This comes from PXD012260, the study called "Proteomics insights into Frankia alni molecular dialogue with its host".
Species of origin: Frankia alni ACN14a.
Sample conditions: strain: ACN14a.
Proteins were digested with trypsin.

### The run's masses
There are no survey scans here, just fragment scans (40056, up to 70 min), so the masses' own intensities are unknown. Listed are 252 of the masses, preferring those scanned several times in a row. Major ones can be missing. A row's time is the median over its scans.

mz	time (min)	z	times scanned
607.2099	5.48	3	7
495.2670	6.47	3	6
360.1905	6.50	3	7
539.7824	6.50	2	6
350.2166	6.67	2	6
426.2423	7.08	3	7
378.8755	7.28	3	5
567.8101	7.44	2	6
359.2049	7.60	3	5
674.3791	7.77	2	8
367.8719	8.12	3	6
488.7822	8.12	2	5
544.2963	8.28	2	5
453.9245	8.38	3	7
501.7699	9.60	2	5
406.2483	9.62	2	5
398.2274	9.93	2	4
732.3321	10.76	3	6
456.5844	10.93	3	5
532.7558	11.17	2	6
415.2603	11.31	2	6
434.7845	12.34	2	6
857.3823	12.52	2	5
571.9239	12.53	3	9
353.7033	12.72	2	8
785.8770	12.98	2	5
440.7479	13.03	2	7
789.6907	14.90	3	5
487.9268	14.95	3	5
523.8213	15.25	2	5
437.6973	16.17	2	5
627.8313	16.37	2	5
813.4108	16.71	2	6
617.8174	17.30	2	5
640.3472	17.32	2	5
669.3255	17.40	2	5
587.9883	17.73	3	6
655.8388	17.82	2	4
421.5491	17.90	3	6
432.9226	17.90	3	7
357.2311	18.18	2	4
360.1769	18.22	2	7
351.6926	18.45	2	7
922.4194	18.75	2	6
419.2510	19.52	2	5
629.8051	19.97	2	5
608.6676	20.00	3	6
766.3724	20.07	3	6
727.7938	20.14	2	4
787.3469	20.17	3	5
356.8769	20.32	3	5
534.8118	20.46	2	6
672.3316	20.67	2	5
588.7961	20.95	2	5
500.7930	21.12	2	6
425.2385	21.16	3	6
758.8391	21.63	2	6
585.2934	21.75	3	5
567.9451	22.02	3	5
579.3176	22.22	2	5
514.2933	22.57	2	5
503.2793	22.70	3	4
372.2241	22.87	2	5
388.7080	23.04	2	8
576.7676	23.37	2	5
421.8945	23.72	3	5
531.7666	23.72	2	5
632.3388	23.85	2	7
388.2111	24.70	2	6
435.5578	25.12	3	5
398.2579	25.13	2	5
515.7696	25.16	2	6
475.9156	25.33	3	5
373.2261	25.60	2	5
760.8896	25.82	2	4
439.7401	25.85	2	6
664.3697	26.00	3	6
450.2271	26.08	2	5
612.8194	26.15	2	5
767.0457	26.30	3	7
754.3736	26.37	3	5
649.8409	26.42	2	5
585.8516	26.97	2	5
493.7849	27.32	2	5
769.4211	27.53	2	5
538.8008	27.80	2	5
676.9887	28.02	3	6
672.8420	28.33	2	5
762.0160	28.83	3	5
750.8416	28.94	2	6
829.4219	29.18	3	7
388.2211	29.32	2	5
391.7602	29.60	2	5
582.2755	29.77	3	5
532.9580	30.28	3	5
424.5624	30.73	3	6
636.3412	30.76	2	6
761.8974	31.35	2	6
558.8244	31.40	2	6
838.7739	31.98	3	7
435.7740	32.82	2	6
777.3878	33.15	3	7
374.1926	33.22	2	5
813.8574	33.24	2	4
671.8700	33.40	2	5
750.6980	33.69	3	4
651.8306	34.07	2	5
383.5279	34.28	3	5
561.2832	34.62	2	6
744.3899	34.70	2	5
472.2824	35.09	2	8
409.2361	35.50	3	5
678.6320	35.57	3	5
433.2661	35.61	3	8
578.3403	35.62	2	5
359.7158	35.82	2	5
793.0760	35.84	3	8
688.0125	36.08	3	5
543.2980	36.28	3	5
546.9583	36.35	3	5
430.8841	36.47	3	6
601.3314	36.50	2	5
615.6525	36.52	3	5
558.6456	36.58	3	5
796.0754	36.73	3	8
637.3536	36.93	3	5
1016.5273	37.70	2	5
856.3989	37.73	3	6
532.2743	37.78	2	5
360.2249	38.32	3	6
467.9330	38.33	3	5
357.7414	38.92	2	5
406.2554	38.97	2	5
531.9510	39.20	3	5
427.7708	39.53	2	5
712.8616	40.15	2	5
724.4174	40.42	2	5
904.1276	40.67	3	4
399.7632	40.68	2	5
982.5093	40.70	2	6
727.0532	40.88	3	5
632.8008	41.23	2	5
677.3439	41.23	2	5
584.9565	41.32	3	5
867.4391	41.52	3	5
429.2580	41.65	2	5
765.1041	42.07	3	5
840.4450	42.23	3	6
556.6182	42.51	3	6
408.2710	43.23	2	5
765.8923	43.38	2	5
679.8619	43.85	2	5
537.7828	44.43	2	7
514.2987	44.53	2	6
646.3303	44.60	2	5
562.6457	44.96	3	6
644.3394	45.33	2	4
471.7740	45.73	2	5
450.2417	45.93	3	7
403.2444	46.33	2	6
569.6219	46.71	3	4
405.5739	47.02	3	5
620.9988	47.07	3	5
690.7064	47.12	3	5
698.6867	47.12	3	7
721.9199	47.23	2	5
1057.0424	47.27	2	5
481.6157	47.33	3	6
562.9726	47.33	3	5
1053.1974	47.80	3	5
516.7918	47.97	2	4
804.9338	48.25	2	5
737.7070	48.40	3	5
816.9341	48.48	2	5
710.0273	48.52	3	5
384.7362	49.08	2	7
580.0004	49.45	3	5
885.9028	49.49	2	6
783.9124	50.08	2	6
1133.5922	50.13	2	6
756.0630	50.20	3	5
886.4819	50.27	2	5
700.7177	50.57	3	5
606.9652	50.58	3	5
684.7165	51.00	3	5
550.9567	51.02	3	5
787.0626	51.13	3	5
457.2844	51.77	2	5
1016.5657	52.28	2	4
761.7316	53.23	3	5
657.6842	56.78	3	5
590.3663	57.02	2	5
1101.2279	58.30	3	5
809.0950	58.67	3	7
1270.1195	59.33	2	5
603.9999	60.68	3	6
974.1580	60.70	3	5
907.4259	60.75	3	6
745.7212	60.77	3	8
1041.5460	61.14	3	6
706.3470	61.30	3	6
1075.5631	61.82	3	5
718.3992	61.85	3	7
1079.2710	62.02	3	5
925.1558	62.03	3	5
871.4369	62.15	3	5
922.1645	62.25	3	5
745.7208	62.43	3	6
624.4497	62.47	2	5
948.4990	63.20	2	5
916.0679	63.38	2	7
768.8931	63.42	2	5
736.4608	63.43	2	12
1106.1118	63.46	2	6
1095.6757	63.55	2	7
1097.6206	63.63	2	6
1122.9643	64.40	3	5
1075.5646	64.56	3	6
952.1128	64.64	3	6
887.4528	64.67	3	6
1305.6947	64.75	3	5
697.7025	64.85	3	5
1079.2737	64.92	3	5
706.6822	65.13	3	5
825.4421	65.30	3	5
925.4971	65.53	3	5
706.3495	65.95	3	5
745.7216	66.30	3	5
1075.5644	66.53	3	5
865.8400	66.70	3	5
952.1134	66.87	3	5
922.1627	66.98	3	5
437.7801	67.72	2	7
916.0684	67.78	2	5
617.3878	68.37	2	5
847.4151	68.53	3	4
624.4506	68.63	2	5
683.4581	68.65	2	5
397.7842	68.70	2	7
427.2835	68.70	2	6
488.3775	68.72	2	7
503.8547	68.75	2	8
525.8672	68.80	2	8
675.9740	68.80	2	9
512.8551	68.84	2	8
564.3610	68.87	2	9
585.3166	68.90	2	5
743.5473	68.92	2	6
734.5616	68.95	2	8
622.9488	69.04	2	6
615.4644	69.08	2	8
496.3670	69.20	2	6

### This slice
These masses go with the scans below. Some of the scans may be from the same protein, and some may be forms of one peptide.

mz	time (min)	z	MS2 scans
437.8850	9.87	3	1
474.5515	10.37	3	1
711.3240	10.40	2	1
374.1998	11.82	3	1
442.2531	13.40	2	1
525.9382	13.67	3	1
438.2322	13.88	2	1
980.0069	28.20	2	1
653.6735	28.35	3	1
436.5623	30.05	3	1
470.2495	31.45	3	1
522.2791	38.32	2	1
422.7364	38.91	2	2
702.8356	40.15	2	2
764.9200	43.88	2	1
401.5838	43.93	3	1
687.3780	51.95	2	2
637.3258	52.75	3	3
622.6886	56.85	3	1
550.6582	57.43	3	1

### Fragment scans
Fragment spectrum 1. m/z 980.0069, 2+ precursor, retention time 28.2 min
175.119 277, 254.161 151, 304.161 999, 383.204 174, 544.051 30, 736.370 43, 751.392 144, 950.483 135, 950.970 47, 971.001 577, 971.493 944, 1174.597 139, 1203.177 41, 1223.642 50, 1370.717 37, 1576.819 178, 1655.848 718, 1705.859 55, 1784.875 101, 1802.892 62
Match: RPEGPQAPGGVQPVAVDER
Est. probability: 90%
Close rivals: none close
From: Phosphatase (FRAAL2854, Q0RLV6)
Annotation: 175.119 -> y1; 304.161 -> y2; 1223.642 -> y12; 1576.819 -> y16; 1705.859 -> y17; 1802.892 -> y18; 254.161 -> b2; 383.204 -> b3; 736.370 -> b7; 1174.597 -> b12; 1370.717 -> b14; 1655.848 -> b17; 1784.875 -> b18; 751.392 -> y15-H2O²⁺; 971.001 -> precursor-H2O²⁺; 971.493 -> precursor-NH3²⁺

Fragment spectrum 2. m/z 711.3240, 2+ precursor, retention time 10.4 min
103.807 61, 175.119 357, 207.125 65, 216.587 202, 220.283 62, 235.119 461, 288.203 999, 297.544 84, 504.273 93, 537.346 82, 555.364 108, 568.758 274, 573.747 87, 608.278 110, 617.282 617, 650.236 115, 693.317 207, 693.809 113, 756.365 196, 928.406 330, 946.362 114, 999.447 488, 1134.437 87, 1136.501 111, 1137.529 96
Match: STPHAGDHDTDLR
Est. probability: 99%
Close rivals: none close
From: Proline iminopeptidase (pip, Q0RT91)
Annotation: 175.119 -> y1; 288.203 -> y2; 504.273 -> y4; 756.365 -> y6; 928.406 -> y8; 999.447 -> y9; 1136.501 -> y10; 568.758 -> y10²⁺; 617.282 -> y11²⁺; 1134.437 -> b11; 608.278 -> y11-H2O²⁺; 207.125 -> internal-PH-CO; 235.119 -> internal-PH

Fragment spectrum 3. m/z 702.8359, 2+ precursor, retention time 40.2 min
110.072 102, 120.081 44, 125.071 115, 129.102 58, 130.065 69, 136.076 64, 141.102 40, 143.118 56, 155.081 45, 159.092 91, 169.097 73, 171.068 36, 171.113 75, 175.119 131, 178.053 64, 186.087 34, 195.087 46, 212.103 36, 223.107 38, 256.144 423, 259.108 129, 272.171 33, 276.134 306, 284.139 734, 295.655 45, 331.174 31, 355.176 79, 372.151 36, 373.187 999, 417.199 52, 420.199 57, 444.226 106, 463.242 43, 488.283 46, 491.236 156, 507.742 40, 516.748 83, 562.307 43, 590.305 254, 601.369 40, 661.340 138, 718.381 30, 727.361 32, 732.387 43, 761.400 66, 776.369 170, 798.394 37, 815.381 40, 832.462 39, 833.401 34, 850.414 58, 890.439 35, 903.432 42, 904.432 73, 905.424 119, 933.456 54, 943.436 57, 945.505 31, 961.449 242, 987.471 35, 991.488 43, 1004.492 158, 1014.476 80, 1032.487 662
Match: HGGPAAVADGQAPWA
Est. probability: 99%
Close rivals: none close
From: SnoaL-like domain-containing protein (FRAAL4464, Q0RHC3)
Annotation: 276.134 -> y2; 373.187 -> y3; 444.226 -> y4; 195.087 -> b2; 420.199 -> b5; 491.236 -> b6; 590.305 -> b7; 295.655 -> b7²⁺; 661.340 -> b8; 331.174 -> b8²⁺; 776.369 -> b9; 417.199 -> b10²⁺; 961.449 -> b11; 1032.487 -> b12; 516.748 -> b12²⁺; 355.176 -> y3-H2O; 943.436 -> b11-H2O; 1014.476 -> b12-H2O; 507.742 -> b12-H2O²⁺; 463.242 -> a6; 562.307 -> a7; 933.456 -> a11; 1004.492 -> a12; 141.102 -> internal-PA-CO; 143.118 -> internal-AV-CO; 155.081 -> internal-GP; 169.097 -> internal-PA; 171.113 -> internal-AV; 186.087 -> internal-GQ; 212.103 -> internal-GGP; 256.144 -> internal-PW-CO; 284.139 -> internal-PW; 372.151 -> internal-ADGQ; 110.072 -> immonium H; 159.092 -> immonium W
Further peaks fit a co-eluting peptide: SGVAHFQAADETEC[Carbamidomethyl]LELAR (3+), giving 175.119 -> y1; 488.283 -> y4; 601.369 -> y5; 761.400 -> y6; 798.394 -> b8; 890.439 -> y7; 991.488 -> y8

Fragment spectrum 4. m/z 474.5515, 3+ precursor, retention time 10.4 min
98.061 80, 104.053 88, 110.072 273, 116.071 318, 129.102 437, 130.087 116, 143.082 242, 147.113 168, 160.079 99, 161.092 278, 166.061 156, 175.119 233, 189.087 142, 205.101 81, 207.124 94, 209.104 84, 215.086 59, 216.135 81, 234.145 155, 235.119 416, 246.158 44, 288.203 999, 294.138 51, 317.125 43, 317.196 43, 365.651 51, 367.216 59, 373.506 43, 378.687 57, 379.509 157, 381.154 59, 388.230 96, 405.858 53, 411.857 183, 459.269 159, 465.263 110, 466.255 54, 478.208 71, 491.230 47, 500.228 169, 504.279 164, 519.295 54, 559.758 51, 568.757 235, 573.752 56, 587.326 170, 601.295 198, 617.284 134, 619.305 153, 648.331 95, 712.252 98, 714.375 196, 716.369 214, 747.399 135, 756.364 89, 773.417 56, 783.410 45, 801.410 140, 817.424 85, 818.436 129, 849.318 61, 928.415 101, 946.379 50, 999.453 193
The same neutral mass as scan 2, in a different charge state and at about the same time. Shared peaks include that scan's y1, y2, y4, y6, y8, y9, y10²⁺ and y11²⁺.
Match: STPHAGDHDTDLR
Est. probability: 99%
Close rivals: none close
From: Proline iminopeptidase (pip, Q0RT91)
Annotation: 175.119 -> y1; 288.203 -> y2; 504.279 -> y4; 619.305 -> y5; 756.364 -> y6; 378.687 -> y6²⁺; 928.415 -> y8; 999.453 -> y9; 500.228 -> y9²⁺; 568.757 -> y10²⁺; 379.509 -> y10³⁺; 617.284 -> y11²⁺; 411.857 -> y11³⁺; 189.087 -> b2; 601.295 -> y5-H2O; 559.758 -> y10-H2O²⁺; 161.092 -> a2; 381.154 -> internal-HAGD; 478.208 -> internal-PHAGD; 110.072 -> immonium H

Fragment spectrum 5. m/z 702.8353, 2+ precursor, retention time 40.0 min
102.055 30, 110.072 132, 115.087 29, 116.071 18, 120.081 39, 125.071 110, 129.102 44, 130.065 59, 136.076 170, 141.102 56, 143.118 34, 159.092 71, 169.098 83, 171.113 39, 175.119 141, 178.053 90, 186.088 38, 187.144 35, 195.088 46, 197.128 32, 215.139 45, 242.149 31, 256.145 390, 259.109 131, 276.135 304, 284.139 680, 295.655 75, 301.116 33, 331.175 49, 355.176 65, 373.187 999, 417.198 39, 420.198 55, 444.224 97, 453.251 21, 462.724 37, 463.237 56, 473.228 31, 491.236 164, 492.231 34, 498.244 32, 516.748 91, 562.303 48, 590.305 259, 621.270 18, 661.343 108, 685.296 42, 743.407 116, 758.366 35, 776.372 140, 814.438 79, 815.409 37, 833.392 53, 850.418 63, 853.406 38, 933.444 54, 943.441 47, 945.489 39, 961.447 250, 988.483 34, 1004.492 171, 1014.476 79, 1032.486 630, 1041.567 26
Same precursor as scan 3 and at about the same time. Recurring here: scan 3's b9, b10²⁺, b11, b12, b12²⁺, y2, y3 and y4.
Match: HGGPAAVADGQAPWA
Est. probability: 99%
Close rivals: none close
From: SnoaL-like domain-containing protein (FRAAL4464, Q0RHC3)
Annotation: 276.135 -> y2; 373.187 -> y3; 444.224 -> y4; 195.088 -> b2; 420.198 -> b5; 491.236 -> b6; 590.305 -> b7; 295.655 -> b7²⁺; 661.343 -> b8; 331.175 -> b8²⁺; 776.372 -> b9; 833.392 -> b10; 417.198 -> b10²⁺; 961.447 -> b11; 1032.486 -> b12; 516.748 -> b12²⁺; 355.176 -> y3-H2O; 473.228 -> b6-H2O; 758.366 -> b9-H2O; 943.441 -> b11-H2O; 1014.476 -> b12-H2O; 1004.492 -> a12; 141.102 -> internal-PA-CO; 143.118 -> internal-AV-CO; 169.098 -> internal-PA; 171.113 -> internal-AV; 186.088 -> internal-GQ; 242.149 -> internal-AAV; 256.145 -> internal-PW-CO; 284.139 -> internal-PW; 301.116 -> internal-DGQ; 110.072 -> immonium H; 159.092 -> immonium W

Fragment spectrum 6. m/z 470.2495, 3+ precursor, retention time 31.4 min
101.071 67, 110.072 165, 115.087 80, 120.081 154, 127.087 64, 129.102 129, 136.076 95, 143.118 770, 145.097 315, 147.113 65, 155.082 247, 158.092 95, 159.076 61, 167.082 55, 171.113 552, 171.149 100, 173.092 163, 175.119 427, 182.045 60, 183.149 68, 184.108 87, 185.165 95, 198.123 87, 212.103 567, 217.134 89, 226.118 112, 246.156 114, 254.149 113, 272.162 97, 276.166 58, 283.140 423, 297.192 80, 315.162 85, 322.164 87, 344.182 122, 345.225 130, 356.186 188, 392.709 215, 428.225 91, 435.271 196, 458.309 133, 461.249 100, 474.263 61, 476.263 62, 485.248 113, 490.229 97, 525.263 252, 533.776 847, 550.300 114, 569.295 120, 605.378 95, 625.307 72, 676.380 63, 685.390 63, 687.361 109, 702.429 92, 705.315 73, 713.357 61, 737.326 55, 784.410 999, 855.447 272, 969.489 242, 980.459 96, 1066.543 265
Match: VATAPNAPHDFLR
Est. probability: 99%
Close rivals: none close
From: DUF302 domain-containing protein (FRAAL5000, Q0RFV0)
Annotation: 175.119 -> y1; 435.271 -> y3; 550.300 -> y4; 687.361 -> y5; 344.182 -> y5²⁺; 784.410 -> y6; 392.709 -> y6²⁺; 855.447 -> y7; 428.225 -> y7²⁺; 969.489 -> y8; 485.248 -> y8²⁺; 1066.543 -> y9; 533.776 -> y9²⁺; 569.295 -> y10²⁺; 171.113 -> b2; 272.162 -> b3; 158.092 -> y1-NH3; 525.263 -> y9-NH3²⁺; 254.149 -> b3-H2O; 143.118 -> a2; 145.097 -> internal-AT-CO; 155.082 -> internal-AT-H2O; 173.092 -> internal-AT; 184.108 -> internal-PN-CO; 212.103 -> internal-PN; 283.140 -> internal-APN; 110.072 -> immonium H; 120.081 -> immonium F

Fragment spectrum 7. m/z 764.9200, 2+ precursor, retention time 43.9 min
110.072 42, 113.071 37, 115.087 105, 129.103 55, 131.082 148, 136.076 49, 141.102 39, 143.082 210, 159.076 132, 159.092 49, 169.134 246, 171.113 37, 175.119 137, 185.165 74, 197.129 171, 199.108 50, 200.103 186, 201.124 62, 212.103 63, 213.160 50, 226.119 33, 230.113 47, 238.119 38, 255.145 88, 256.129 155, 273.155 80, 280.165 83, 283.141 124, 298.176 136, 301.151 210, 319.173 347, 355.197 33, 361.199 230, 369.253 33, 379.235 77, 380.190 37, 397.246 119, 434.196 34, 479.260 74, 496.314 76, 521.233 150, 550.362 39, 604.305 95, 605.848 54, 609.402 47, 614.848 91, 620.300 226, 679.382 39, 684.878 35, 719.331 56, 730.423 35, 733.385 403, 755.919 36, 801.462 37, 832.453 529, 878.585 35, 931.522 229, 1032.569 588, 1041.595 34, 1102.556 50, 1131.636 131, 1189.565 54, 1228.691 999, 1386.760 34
Match: AAGTPVTVVIVSDGSR
Est. probability: 99%
Close rivals: none close
From: LmbE-like protein (FRAAL5288, Q0RF30)
Annotation: 175.119 -> y1; 319.173 -> y3; 434.196 -> y4; 521.233 -> y5; 620.300 -> y6; 733.385 -> y7; 832.453 -> y8; 931.522 -> y9; 1032.569 -> y10; 1131.636 -> y11; 1228.691 -> y12; 614.848 -> y12²⁺; 1386.760 -> y14; 143.082 -> b2; 200.103 -> b3; 301.151 -> b4; 605.848 -> y12-H2O²⁺; 684.878 -> y14-H2O²⁺; 283.141 -> b4-H2O; 380.190 -> b5-H2O; 479.260 -> b6-H2O; 679.382 -> b8-H2O; 115.087 -> a2; 273.155 -> a4; 755.919 -> precursor-H2O²⁺; 131.082 -> internal-GT-CO; 159.076 -> internal-GT; 169.134 -> internal-PV-CO; 171.113 -> internal-TP-CO; 185.165 -> internal-VI-CO; 197.129 -> internal-PV; 199.108 -> internal-TP; 201.124 -> internal-VT; 212.103 -> internal-AGT-H2O; 213.160 -> internal-VI; 230.113 -> internal-AGT; 238.119 -> internal-GTP-H2O; 256.129 -> internal-GTP; 280.165 -> internal-TPV-H2O; 298.176 -> internal-TPV; 355.197 -> internal-GTPV; 397.246 -> internal-PVTV; 496.314 -> internal-PVTVV; 609.402 -> internal-PVTVVI

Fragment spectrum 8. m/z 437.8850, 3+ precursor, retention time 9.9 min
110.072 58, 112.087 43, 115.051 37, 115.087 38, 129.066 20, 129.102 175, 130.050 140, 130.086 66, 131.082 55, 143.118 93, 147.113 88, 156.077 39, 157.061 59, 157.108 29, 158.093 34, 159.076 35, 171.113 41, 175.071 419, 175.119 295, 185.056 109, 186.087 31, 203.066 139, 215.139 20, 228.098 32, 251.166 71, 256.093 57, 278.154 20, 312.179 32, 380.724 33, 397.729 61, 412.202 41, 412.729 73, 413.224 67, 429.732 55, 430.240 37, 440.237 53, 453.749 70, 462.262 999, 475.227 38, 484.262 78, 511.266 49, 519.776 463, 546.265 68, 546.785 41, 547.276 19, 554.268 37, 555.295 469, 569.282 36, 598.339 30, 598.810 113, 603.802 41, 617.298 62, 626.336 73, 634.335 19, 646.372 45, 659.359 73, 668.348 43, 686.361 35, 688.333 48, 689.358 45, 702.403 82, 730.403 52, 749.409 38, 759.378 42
Match: DSADVRVEQHR
Est. probability: 99%
Close rivals: none close
From: SnoaL-like domain-containing protein (FRAAL4464, Q0RHC3)
Annotation: 175.119 -> y1; 312.179 -> y2; 440.237 -> y3; 569.282 -> y4; 668.348 -> y5; 412.729 -> y6²⁺; 462.262 -> y7²⁺; 519.776 -> y8²⁺; 555.295 -> y9²⁺; 598.810 -> y10²⁺; 203.066 -> b2; 157.108 -> y1-H2O; 158.093 -> y1-NH3; 453.749 -> y7-NH3²⁺; 511.266 -> y8-NH3²⁺; 546.785 -> y9-NH3²⁺; 185.056 -> b2-H2O; 256.093 -> b3-H2O; 175.071 -> a2; 131.082 -> internal-SA-CO; 159.076 -> internal-SA; 110.072 -> immonium H; 112.087 -> immonium R-NH3

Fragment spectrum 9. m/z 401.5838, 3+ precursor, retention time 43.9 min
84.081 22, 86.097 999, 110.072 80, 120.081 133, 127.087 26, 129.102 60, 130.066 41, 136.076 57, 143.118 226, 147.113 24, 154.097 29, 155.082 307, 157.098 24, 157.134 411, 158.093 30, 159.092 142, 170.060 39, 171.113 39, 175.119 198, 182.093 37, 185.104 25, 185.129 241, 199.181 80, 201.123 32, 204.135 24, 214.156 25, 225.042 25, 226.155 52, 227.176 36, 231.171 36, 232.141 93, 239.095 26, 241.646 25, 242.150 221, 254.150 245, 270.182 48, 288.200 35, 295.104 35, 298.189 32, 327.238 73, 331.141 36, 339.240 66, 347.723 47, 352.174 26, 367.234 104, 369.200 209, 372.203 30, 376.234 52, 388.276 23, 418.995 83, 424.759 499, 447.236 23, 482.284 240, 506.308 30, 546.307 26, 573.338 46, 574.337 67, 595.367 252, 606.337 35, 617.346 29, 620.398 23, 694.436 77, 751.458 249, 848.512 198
Match: LAGIPGVLIHGR
Est. probability: 99%
Close rivals: none close
From: Proline iminopeptidase (pip, Q0RT91)
Annotation: 175.119 -> y1; 232.141 -> y2; 369.200 -> y3; 185.104 -> y3²⁺; 482.284 -> y4; 241.646 -> y4²⁺; 595.367 -> y5; 298.189 -> y5²⁺; 694.436 -> y6; 347.723 -> y6²⁺; 751.458 -> y7; 376.234 -> y7²⁺; 848.512 -> y8; 424.759 -> y8²⁺; 185.129 -> b2; 242.150 -> b3; 158.093 -> y1-NH3; 352.174 -> y3-NH3; 157.134 -> a2; 214.156 -> a3; 127.087 -> internal-PG-CO; 129.102 -> internal-GV-CO; 143.118 -> internal-GI-CO; 155.082 -> internal-PG; 157.098 -> internal-GV; 171.113 -> internal-GI; 199.181 -> internal-LI-CO; 227.176 -> internal-LI; 254.150 -> internal-PGV; 270.182 -> internal-GVL; 367.234 -> internal-IPGV; 86.097 -> immonium L/I; 110.072 -> immonium H

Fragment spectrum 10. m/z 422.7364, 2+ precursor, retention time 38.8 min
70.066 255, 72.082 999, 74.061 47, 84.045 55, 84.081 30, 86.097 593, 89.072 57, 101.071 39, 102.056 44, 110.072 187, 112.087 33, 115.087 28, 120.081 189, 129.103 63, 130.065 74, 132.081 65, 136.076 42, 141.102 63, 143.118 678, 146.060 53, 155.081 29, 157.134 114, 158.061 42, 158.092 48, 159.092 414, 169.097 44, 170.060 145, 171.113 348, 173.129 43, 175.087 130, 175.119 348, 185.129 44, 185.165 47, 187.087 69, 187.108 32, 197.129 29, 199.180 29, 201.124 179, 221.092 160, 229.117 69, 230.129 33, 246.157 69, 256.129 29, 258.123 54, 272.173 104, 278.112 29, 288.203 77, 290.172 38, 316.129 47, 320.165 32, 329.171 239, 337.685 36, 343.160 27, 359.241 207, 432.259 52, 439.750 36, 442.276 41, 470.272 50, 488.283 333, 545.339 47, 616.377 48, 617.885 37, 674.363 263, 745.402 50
Match: VAWELAR
Est. probability: 99%
Close rivals: none close
From: Proline iminopeptidase (pip, Q0RT91)
Annotation: 175.119 -> y1; 246.157 -> y2; 359.241 -> y3; 488.283 -> y4; 674.363 -> y5; 337.685 -> y5²⁺; 745.402 -> y6; 171.113 -> b2; 158.092 -> y1-NH3; 470.272 -> y4-H2O; 329.171 -> y5-NH3²⁺; 143.118 -> a2; 157.134 -> internal-LA-CO; 185.129 -> internal-LA; 230.129 -> internal-AW-CO; 258.123 -> internal-AW; 316.129 -> internal-WE; 72.082 -> immonium V; 84.045 -> immonium E-H2O; 86.097 -> immonium L/I; 102.056 -> immonium E; 112.087 -> immonium R-NH3; 159.092 -> immonium W

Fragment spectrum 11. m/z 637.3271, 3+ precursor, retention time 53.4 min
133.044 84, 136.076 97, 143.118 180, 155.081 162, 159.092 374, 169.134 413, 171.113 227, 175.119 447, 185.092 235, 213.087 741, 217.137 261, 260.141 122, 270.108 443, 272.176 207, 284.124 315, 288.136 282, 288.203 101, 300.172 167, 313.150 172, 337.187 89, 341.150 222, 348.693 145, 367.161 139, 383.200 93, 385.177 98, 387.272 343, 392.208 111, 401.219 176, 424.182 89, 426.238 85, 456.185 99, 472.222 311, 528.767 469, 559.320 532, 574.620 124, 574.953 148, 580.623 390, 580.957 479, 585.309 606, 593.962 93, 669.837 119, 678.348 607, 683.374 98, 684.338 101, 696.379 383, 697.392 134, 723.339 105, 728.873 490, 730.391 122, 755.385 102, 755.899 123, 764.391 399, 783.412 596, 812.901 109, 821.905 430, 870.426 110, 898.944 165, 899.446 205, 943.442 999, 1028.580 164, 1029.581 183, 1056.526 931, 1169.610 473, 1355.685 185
Match: LGPDATWLLC[Carbamidomethyl]SHGDVIR
Est. probability: 99%
Close rivals: none close
From: Phosphatase (FRAAL2854, Q0RLV6)
Annotation: 175.119 -> y1; 288.203 -> y2; 387.272 -> y3; 559.320 -> y5; 696.379 -> y6; 348.693 -> y6²⁺; 783.412 -> y7; 392.208 -> y7²⁺; 943.442 -> y8; 472.222 -> y8²⁺; 1056.526 -> y9; 528.767 -> y9²⁺; 1169.610 -> y10; 585.309 -> y10²⁺; 1355.685 -> y11; 678.348 -> y11²⁺; 728.873 -> y12²⁺; 764.391 -> y13²⁺; 821.905 -> y14²⁺; 870.426 -> y15²⁺; 580.623 -> y15³⁺; 898.944 -> y16²⁺; 171.113 -> b2; 669.837 -> y11-NH3²⁺; 755.385 -> y13-H2O²⁺; 812.901 -> y14-H2O²⁺; 143.118 -> a2; 155.081 -> internal-GP; 185.092 -> internal-PD-CO; 213.087 -> internal-PD; 260.141 -> internal-TW-CO; 270.108 -> internal-GPD; 272.176 -> internal-WL-CO; 284.124 -> internal-PDA; 288.136 -> internal-TW; 300.172 -> internal-WL; 401.219 -> internal-TWL; 684.338 -> internal-PDATWL; 133.044 -> immonium C(cam); 159.092 -> immonium W; 580.957 -> y15³⁺ isotope; 899.446 -> y16²⁺ isotope

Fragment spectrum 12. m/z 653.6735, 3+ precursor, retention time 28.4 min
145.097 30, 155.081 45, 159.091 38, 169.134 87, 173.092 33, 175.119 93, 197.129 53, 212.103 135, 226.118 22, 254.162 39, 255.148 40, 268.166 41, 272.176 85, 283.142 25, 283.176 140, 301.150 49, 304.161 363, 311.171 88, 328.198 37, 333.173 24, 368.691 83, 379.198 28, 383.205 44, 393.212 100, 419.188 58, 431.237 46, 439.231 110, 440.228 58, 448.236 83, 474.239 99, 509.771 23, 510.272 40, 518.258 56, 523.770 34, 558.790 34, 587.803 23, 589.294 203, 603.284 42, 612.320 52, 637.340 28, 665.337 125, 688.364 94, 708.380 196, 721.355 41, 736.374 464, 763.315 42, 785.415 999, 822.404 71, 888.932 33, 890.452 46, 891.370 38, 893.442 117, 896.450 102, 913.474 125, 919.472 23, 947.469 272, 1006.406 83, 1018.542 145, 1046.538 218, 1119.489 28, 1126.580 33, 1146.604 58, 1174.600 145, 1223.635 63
Same neutral mass as scan 1, in a different charge state and at about the same time. Recurring here: scan 1's b2, b3, b7, b12, y1, y2 and y12.
Match: RPEGPQAPGGVQPVAVDER
Est. probability: 99%
Close rivals: none close
From: Phosphatase (FRAAL2854, Q0RLV6)
Annotation: 175.119 -> y1; 304.161 -> y2; 419.188 -> y3; 518.258 -> y4; 589.294 -> y5; 688.364 -> y6; 785.415 -> y7; 393.212 -> y7²⁺; 913.474 -> y8; 1126.580 -> y11; 1223.635 -> y12; 612.320 -> y12²⁺; 254.162 -> b2; 383.205 -> b3; 440.228 -> b4; 665.337 -> b6; 333.173 -> b6²⁺; 736.374 -> b7; 368.691 -> b7²⁺; 890.452 -> b9; 947.469 -> b10; 474.239 -> b10²⁺; 1046.538 -> b11; 523.770 -> b11²⁺; 1174.600 -> b12; 587.803 -> b12²⁺; 896.450 -> y8-NH3; 448.236 -> y8-H2O²⁺; 893.442 -> y18-NH3²⁺; 212.103 -> b4-NH3²⁺; 637.340 -> a6; 708.380 -> a7; 919.472 -> a10; 1018.542 -> a11; 1146.604 -> a12; 155.081 -> internal-GP; 169.134 -> internal-PV-CO; 197.129 -> internal-PV; 226.118 -> internal-PQ; 268.166 -> internal-PVA; 283.142 -> internal-GPQ; 311.171 -> internal-PGGV; 439.231 -> internal-PGGVQ

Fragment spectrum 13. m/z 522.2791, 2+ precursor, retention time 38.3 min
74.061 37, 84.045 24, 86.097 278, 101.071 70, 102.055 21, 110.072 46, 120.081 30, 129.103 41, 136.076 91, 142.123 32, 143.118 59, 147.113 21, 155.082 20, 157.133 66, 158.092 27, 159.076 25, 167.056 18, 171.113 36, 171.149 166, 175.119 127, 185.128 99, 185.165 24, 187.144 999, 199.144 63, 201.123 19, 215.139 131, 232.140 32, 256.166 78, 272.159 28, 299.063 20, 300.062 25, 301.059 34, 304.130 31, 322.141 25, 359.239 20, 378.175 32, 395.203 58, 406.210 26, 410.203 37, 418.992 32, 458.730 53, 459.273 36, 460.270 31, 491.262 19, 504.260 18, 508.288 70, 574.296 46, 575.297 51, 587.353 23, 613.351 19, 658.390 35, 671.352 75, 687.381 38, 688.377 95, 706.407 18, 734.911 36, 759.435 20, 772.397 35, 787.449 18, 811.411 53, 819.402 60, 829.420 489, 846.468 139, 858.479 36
Match: TIGTYLYGR
Est. probability: 99%
Close rivals: none close
From: Bacterial bifunctional deaminase-reductase C-terminal domain-containing protein (FRAAL0887, Q0RSB1)
Annotation: 175.119 -> y1; 232.140 -> y2; 395.203 -> y3; 508.288 -> y4; 671.352 -> y5; 772.397 -> y6; 829.420 -> y7; 215.139 -> b2; 272.159 -> b3; 158.092 -> y1-NH3; 378.175 -> y3-NH3; 491.262 -> y4-NH3; 811.411 -> y7-H2O; 406.210 -> y7-H2O²⁺; 74.061 -> a1; 187.144 -> a2; 143.118 -> internal-IG-CO; 159.076 -> internal-GT; 171.113 -> internal-IG; 304.130 -> internal-GTY-H2O; 322.141 -> internal-GTY; 86.097 -> immonium L/I; 136.076 -> immonium Y
Further peaks fit a co-eluting peptide: VVSTALDLAR (2+), giving 199.144 -> b2; 359.239 -> y3; 587.353 -> y5; 658.390 -> y6; 759.435 -> y7; 846.468 -> y8

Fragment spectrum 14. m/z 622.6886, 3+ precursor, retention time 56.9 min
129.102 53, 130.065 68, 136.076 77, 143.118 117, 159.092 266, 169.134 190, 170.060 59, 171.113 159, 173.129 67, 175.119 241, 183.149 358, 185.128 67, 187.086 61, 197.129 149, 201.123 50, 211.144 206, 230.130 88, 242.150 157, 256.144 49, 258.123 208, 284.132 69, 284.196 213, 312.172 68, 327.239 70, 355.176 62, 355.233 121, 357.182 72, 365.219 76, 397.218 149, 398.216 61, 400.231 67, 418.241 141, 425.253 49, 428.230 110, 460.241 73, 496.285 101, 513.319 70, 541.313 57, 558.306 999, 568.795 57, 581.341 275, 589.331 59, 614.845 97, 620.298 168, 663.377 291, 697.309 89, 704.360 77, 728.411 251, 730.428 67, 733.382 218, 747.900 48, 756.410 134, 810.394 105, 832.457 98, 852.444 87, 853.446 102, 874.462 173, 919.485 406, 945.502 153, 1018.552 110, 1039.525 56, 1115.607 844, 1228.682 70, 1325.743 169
Match: LGIAWPLPVSVISDKDR
Est. probability: 99%
Close rivals: none close
From: dTDP-4-dehydrorhamnose 3,5-epimerase (dTDP-4-keto-6-deoxyglucose 3,5-epimerase) (dTDP-L-rhamnose synthetase) (FRAAL6255, Q0RCE7)
Annotation: 175.119 -> y1; 418.241 -> y3; 620.298 -> y5; 733.382 -> y6; 832.457 -> y7; 919.485 -> y8; 460.241 -> y8²⁺; 1018.552 -> y9; 1115.607 -> y10; 558.306 -> y10²⁺; 1228.682 -> y11; 614.845 -> y11²⁺; 1325.743 -> y12; 663.377 -> y12²⁺; 756.410 -> y13²⁺; 171.113 -> b2; 284.196 -> b3; 355.233 -> b4; 541.313 -> b5; 400.231 -> y3-H2O; 747.900 -> y13-NH3²⁺; 143.118 -> a2; 327.239 -> a4; 513.319 -> a5; 169.134 -> internal-PV-CO; 173.129 -> internal-IS-CO; 183.149 -> internal-PL-CO; 185.128 -> internal-IA; 197.129 -> internal-PV; 201.123 -> internal-IS; 211.144 -> internal-PL; 230.130 -> internal-AW-CO; 242.150 -> internal-GIA; 258.123 -> internal-AW; 355.176 -> internal-AWP; 428.230 -> internal-GIAW; 159.092 -> immonium W

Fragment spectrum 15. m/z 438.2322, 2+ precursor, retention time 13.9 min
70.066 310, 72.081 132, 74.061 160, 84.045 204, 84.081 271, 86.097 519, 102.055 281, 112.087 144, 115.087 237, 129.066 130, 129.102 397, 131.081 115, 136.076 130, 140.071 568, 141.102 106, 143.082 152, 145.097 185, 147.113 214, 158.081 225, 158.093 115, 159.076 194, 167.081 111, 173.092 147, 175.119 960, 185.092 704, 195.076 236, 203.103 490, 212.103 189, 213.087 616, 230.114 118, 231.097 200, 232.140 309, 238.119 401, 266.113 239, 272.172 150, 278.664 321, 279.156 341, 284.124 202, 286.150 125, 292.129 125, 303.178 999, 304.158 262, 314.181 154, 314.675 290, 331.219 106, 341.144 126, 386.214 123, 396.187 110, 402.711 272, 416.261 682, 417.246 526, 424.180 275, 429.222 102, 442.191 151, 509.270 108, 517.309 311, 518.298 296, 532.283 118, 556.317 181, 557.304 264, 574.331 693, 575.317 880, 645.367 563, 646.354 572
Match: ETAGTIAGR
Est. probability: 99%
Close rivals: none close
From: Phosphatase (FRAAL2854, Q0RLV6)
Annotation: 175.119 -> y1; 232.140 -> y2; 303.178 -> y3; 416.261 -> y4; 517.309 -> y5; 574.331 -> y6; 645.367 -> y7; 231.097 -> b2; 158.093 -> y1-NH3; 286.150 -> y3-NH3; 556.317 -> y6-H2O; 557.304 -> y6-NH3; 278.664 -> y6-H2O²⁺; 279.156 -> y6-NH3²⁺; 314.181 -> y7-H2O²⁺; 314.675 -> y7-NH3²⁺; 213.087 -> b2-H2O; 284.124 -> b3-H2O; 341.144 -> b4-H2O; 442.191 -> b5-H2O; 102.055 -> a1; 203.103 -> a2; 129.066 -> internal-AG; 131.081 -> internal-GT-CO; 145.097 -> internal-TA-CO; 159.076 -> internal-GT; 173.092 -> internal-TA; 212.103 -> internal-TAG-H2O; 230.114 -> internal-TAG; 74.061 -> immonium T; 84.045 -> immonium E-H2O; 86.097 -> immonium L/I; 112.087 -> immonium R-NH3

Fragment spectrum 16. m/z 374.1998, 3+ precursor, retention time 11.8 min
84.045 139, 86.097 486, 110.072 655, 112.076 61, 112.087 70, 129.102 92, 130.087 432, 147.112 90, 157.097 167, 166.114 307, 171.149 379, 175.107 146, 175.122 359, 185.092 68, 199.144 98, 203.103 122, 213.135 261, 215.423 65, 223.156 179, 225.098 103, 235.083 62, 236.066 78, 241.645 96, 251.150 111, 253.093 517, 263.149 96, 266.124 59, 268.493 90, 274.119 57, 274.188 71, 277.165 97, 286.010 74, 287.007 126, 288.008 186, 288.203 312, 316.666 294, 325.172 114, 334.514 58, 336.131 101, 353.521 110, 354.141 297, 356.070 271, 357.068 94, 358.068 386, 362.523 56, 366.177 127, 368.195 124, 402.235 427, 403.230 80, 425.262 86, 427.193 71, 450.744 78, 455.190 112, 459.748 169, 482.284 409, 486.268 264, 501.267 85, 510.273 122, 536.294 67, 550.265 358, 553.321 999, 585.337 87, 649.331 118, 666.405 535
Match: TTDHIAGHLR
Est. probability: 99%
Close rivals: none close
From: SnoaL-like domain-containing protein (FRAAL4464, Q0RHC3)
Annotation: 175.122 -> y1; 288.203 -> y2; 425.262 -> y3; 213.135 -> y3²⁺; 482.284 -> y4; 241.645 -> y4²⁺; 553.321 -> y5; 277.165 -> y5²⁺; 666.405 -> y6; 402.235 -> y7²⁺; 268.493 -> y7³⁺; 459.748 -> y8²⁺; 510.273 -> y9²⁺; 203.103 -> b2; 455.190 -> b4; 536.294 -> y5-NH3; 450.744 -> y8-H2O²⁺; 501.267 -> y9-H2O²⁺; 185.092 -> b2-H2O; 550.265 -> b5-H2O; 175.107 -> a2; 427.193 -> a4; 368.195 -> precursor-H2O³⁺; 223.156 -> internal-HI-CO; 225.098 -> internal-DH-CO; 251.150 -> internal-HI; 253.093 -> internal-DH; 266.124 -> internal-AGH; 336.131 -> internal-TDH-H2O; 354.141 -> internal-TDH; 366.177 -> internal-DHI; 86.097 -> immonium L/I; 110.072 -> immonium H; 112.087 -> immonium R-NH3

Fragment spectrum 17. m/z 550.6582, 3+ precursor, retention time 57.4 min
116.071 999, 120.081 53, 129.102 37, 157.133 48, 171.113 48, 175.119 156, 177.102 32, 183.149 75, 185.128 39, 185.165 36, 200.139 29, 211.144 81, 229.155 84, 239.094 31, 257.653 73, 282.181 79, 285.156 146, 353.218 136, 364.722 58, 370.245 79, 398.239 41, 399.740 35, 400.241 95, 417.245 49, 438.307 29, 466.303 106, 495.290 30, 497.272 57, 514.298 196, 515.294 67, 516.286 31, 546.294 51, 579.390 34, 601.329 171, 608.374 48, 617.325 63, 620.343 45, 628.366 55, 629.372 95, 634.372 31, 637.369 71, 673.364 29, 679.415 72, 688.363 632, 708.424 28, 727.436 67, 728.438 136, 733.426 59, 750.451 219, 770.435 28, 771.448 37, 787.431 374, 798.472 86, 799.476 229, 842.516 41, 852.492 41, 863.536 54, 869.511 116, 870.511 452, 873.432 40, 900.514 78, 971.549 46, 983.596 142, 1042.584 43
Match: LGNIPLAAIVSSPLER
Est. probability: 99%
Close rivals: none close
From: Phosphatase (FRAAL2854, Q0RLV6)
Annotation: 175.119 -> y1; 417.245 -> y3; 514.298 -> y4; 257.653 -> y4²⁺; 601.329 -> y5; 688.363 -> y6; 787.431 -> y7; 900.514 -> y8; 971.549 -> y9; 1042.584 -> y10; 171.113 -> b2; 285.156 -> b3; 398.239 -> b4; 495.290 -> b5; 608.374 -> b6; 679.415 -> b7; 750.451 -> b8; 863.536 -> b9; 497.272 -> y4-NH3; 733.426 -> b8-NH3; 370.245 -> a4; 282.181 -> internal-PLA; 353.218 -> internal-PLAA; 466.303 -> internal-PLAAI
Further peaks fit a co-eluting peptide: KSLADIVAALP (2+), giving 116.071 -> y1; 229.155 -> y2; 628.366 -> b6; 727.436 -> b7; 798.472 -> b8; 869.511 -> b9

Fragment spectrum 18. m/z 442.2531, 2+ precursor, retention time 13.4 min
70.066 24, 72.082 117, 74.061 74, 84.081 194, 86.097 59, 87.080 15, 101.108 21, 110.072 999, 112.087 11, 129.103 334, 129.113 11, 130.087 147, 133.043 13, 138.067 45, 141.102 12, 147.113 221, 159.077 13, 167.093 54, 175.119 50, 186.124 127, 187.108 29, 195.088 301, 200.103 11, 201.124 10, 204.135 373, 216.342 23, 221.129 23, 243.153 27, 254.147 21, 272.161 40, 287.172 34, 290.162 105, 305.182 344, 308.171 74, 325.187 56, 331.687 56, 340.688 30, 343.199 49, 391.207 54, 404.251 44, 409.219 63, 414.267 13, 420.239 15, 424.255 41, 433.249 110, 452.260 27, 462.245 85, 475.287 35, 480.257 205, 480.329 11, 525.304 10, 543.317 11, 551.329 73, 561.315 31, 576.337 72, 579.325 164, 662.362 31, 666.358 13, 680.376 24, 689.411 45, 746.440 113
Match: HGLTAVTGK
Est. probability: 99%
Close rivals: none close
From: Phosphatase (FRAAL2854, Q0RLV6)
Annotation: 147.113 -> y1; 204.135 -> y2; 305.182 -> y3; 404.251 -> y4; 475.287 -> y5; 576.337 -> y6; 746.440 -> y8; 195.088 -> b2; 308.171 -> b3; 409.219 -> b4; 480.257 -> b5; 579.325 -> b6; 680.376 -> b7; 340.688 -> b7²⁺; 129.103 -> y1-H2O; 130.087 -> y1-NH3; 186.124 -> y2-H2O; 187.108 -> y2-NH3; 287.172 -> y3-H2O; 391.207 -> b4-H2O; 462.245 -> b5-H2O; 561.315 -> b6-H2O; 662.362 -> b7-H2O; 331.687 -> b7-H2O²⁺; 167.093 -> a2; 452.260 -> a5; 551.329 -> a6; 433.249 -> precursor-H2O²⁺; 159.077 -> internal-TG; 201.124 -> internal-VT; 272.161 -> internal-GLT; 343.199 -> internal-GLTA; 72.082 -> immonium V; 74.061 -> immonium T; 84.081 -> immonium K-NH3; 86.097 -> immonium L/I; 101.108 -> immonium K; 110.072 -> immonium H

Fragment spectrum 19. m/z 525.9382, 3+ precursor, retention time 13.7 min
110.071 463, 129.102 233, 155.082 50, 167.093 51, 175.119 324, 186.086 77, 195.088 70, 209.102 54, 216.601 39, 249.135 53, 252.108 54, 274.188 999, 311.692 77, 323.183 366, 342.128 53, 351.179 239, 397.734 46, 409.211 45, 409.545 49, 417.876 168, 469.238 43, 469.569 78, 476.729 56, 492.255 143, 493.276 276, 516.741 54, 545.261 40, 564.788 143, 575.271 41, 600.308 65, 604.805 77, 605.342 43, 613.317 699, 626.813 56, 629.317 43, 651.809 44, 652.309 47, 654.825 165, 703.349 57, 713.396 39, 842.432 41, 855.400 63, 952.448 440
Match: VGGHPPGGVRDSADVR
Est. probability: 90%
Close rivals: none close
From: SnoaL-like domain-containing protein (FRAAL4464, Q0RHC3)
Annotation: 175.119 -> y1; 274.188 -> y2; 564.788 -> y11²⁺; 613.317 -> y12²⁺; 351.179 -> b4; 651.809 -> b14²⁺; 604.805 -> y12-NH3²⁺; 129.102 -> a2; 323.183 -> a4; 155.082 -> internal-PG; 167.093 -> internal-GH-CO; 195.088 -> internal-GH; 252.108 -> internal-GGH; 110.071 -> immonium H; 652.309 -> b14²⁺ isotope

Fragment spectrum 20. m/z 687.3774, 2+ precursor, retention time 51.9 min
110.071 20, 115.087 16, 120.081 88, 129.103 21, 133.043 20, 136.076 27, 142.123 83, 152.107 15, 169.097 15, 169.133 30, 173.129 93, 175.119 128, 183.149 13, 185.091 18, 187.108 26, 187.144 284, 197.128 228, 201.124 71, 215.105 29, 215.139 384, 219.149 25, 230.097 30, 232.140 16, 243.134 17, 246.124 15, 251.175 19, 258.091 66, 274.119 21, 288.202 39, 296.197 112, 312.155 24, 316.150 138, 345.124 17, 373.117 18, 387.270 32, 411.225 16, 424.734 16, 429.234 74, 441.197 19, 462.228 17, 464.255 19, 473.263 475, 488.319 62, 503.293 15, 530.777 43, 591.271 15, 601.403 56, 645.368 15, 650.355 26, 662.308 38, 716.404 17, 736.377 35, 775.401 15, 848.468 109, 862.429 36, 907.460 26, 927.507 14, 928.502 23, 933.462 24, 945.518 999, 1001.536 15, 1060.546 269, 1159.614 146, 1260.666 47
Match: ITVDPC[Carbamidomethyl]SLTVIR
Est. probability: 99%
Close rivals: none close
From: Phosphatase (FRAAL2854, Q0RLV6)
Annotation: 175.119 -> y1; 288.202 -> y2; 387.270 -> y3; 488.319 -> y4; 601.403 -> y5; 848.468 -> y7; 424.734 -> y7²⁺; 945.518 -> y8; 473.263 -> y8²⁺; 1060.546 -> y9; 530.777 -> y9²⁺; 1159.614 -> y10; 1260.666 -> y11; 215.139 -> b2; 429.234 -> b4; 927.507 -> y8-H2O; 464.255 -> y8-H2O²⁺; 197.128 -> b2-H2O; 296.197 -> b3-H2O; 411.225 -> b4-H2O; 187.144 -> a2; 173.129 -> internal-TV-CO; 201.124 -> internal-TV; 230.097 -> internal-PC[Carbamidomethyl]-CO; 258.091 -> internal-PC[Carbamidomethyl]; 312.155 -> internal-VDP; 316.150 -> internal-TVD; 345.124 -> internal-PC[Carbamidomethyl]S; 373.117 -> internal-DPC[Carbamidomethyl]; 133.043 -> immonium C(cam)

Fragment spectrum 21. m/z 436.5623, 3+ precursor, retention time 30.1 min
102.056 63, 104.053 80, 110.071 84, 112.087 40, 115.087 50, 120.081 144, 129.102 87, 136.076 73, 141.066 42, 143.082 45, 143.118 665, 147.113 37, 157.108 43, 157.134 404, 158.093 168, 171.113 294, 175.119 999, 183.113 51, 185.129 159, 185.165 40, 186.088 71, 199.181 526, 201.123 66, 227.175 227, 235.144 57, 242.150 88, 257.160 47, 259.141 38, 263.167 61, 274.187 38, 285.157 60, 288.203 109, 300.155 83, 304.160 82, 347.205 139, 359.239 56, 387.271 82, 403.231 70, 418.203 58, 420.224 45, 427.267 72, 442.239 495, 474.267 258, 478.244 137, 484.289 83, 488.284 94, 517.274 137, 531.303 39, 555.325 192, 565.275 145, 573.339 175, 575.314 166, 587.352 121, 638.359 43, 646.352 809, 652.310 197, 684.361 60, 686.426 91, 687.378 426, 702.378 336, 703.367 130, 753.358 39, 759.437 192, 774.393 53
Match: RGIDITSSMATR
Est. probability: 99%
Close rivals: none close
From: LmbE-like protein (FRAAL5288, Q0RF30)
Annotation: 175.119 -> y1; 347.205 -> y3; 478.244 -> y4; 565.275 -> y5; 652.310 -> y6; 753.358 -> y7; 442.239 -> b4; 555.325 -> b5; 157.108 -> y1-H2O; 158.093 -> y1-NH3; 259.141 -> y2-NH3; 638.359 -> b6-H2O; 104.053 -> immonium M; 112.087 -> immonium R-NH3
Further peaks fit a co-eluting peptide: GIEVAVER (2+), giving 171.113 -> b2; 300.155 -> b3; 304.160 -> y2; 403.231 -> y3; 474.267 -> y4; 573.339 -> y5; 702.378 -> y6

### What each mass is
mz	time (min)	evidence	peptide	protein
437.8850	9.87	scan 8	DSADVRVEQHR	SnoaL-like domain-containing protein (Q0RHC3)
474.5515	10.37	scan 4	STPHAGDHDTDLR	pip
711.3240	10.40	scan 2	STPHAGDHDTDLR	pip
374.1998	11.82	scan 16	TTDHIAGHLR	SnoaL-like domain-containing protein (Q0RHC3)
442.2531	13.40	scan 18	HGLTAVTGK	Phosphatase (Q0RLV6)
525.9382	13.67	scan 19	VGGHPPGGVRDSADVR	SnoaL-like domain-containing protein (Q0RHC3)
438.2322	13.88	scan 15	ETAGTIAGR	Phosphatase (Q0RLV6)
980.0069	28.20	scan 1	RPEGPQAPGGVQPVAVDER	Phosphatase (Q0RLV6)
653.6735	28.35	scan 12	RPEGPQAPGGVQPVAVDER	Phosphatase (Q0RLV6)
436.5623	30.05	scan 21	RGIDITSSMATR	LmbE-like protein (Q0RF30)
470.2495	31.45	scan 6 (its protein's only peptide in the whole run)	VATAPNAPHDFLR	DUF302 domain-containing protein (Q0RFV0) (rests on one peptide)
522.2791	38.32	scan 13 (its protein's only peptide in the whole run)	TIGTYLYGR	Bacterial bifunctional deaminase-reductase C-terminal domain-containing protein (Q0RSB1) (rests on one peptide)
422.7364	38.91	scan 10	VAWELAR	pip
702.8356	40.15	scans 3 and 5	HGGPAAVADGQAPWA	SnoaL-like domain-containing protein (Q0RHC3)
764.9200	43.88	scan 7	AAGTPVTVVIVSDGSR	LmbE-like protein (Q0RF30)
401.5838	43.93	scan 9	LAGIPGVLIHGR	pip
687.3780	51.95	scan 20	ITVDPC[Carbamidomethyl]SLTVIR	Phosphatase (Q0RLV6)
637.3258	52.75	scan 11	LGPDATWLLC[Carbamidomethyl]SHGDVIR	Phosphatase (Q0RLV6)
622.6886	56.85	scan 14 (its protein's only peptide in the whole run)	LGIAWPLPVSVISDKDR	dTDP-4-dehydrorhamnose 3,5-epimerase (dTDP-4-keto-6-deoxyglucose 3,5-epimerase) (dTDP-L-rhamnose synthetase) (Q0RCE7) (rests on one peptide)
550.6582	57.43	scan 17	LGNIPLAAIVSSPLER	Phosphatase (Q0RLV6)

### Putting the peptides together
- Scans 1, 11, 12, 15, 17, 18 and 20: 6 peptides of Phosphatase (FRAAL2854, Q0RLV6). These scans cover residues 9-17, 43-58, 61-88, 149-165 and 182-193 of its 274 residues.
- Scans 2, 4, 9 and 10: 3 peptides of Proline iminopeptidase (pip, Q0RT91). These scans cover residues 74-86, 258-269 and 278-284 of its 317 residues.
- Scans 3, 5, 8, 16 and 19: 4 peptides of SnoaL-like domain-containing protein (FRAAL4464, Q0RHC3). These scans cover residues 12-42 and 157-171 of its 171 residues.
- Scans 7 and 21: 2 peptides of LmbE-like protein (FRAAL5288, Q0RF30). These scans cover residues 74-85 and 110-125 of its 339 residues.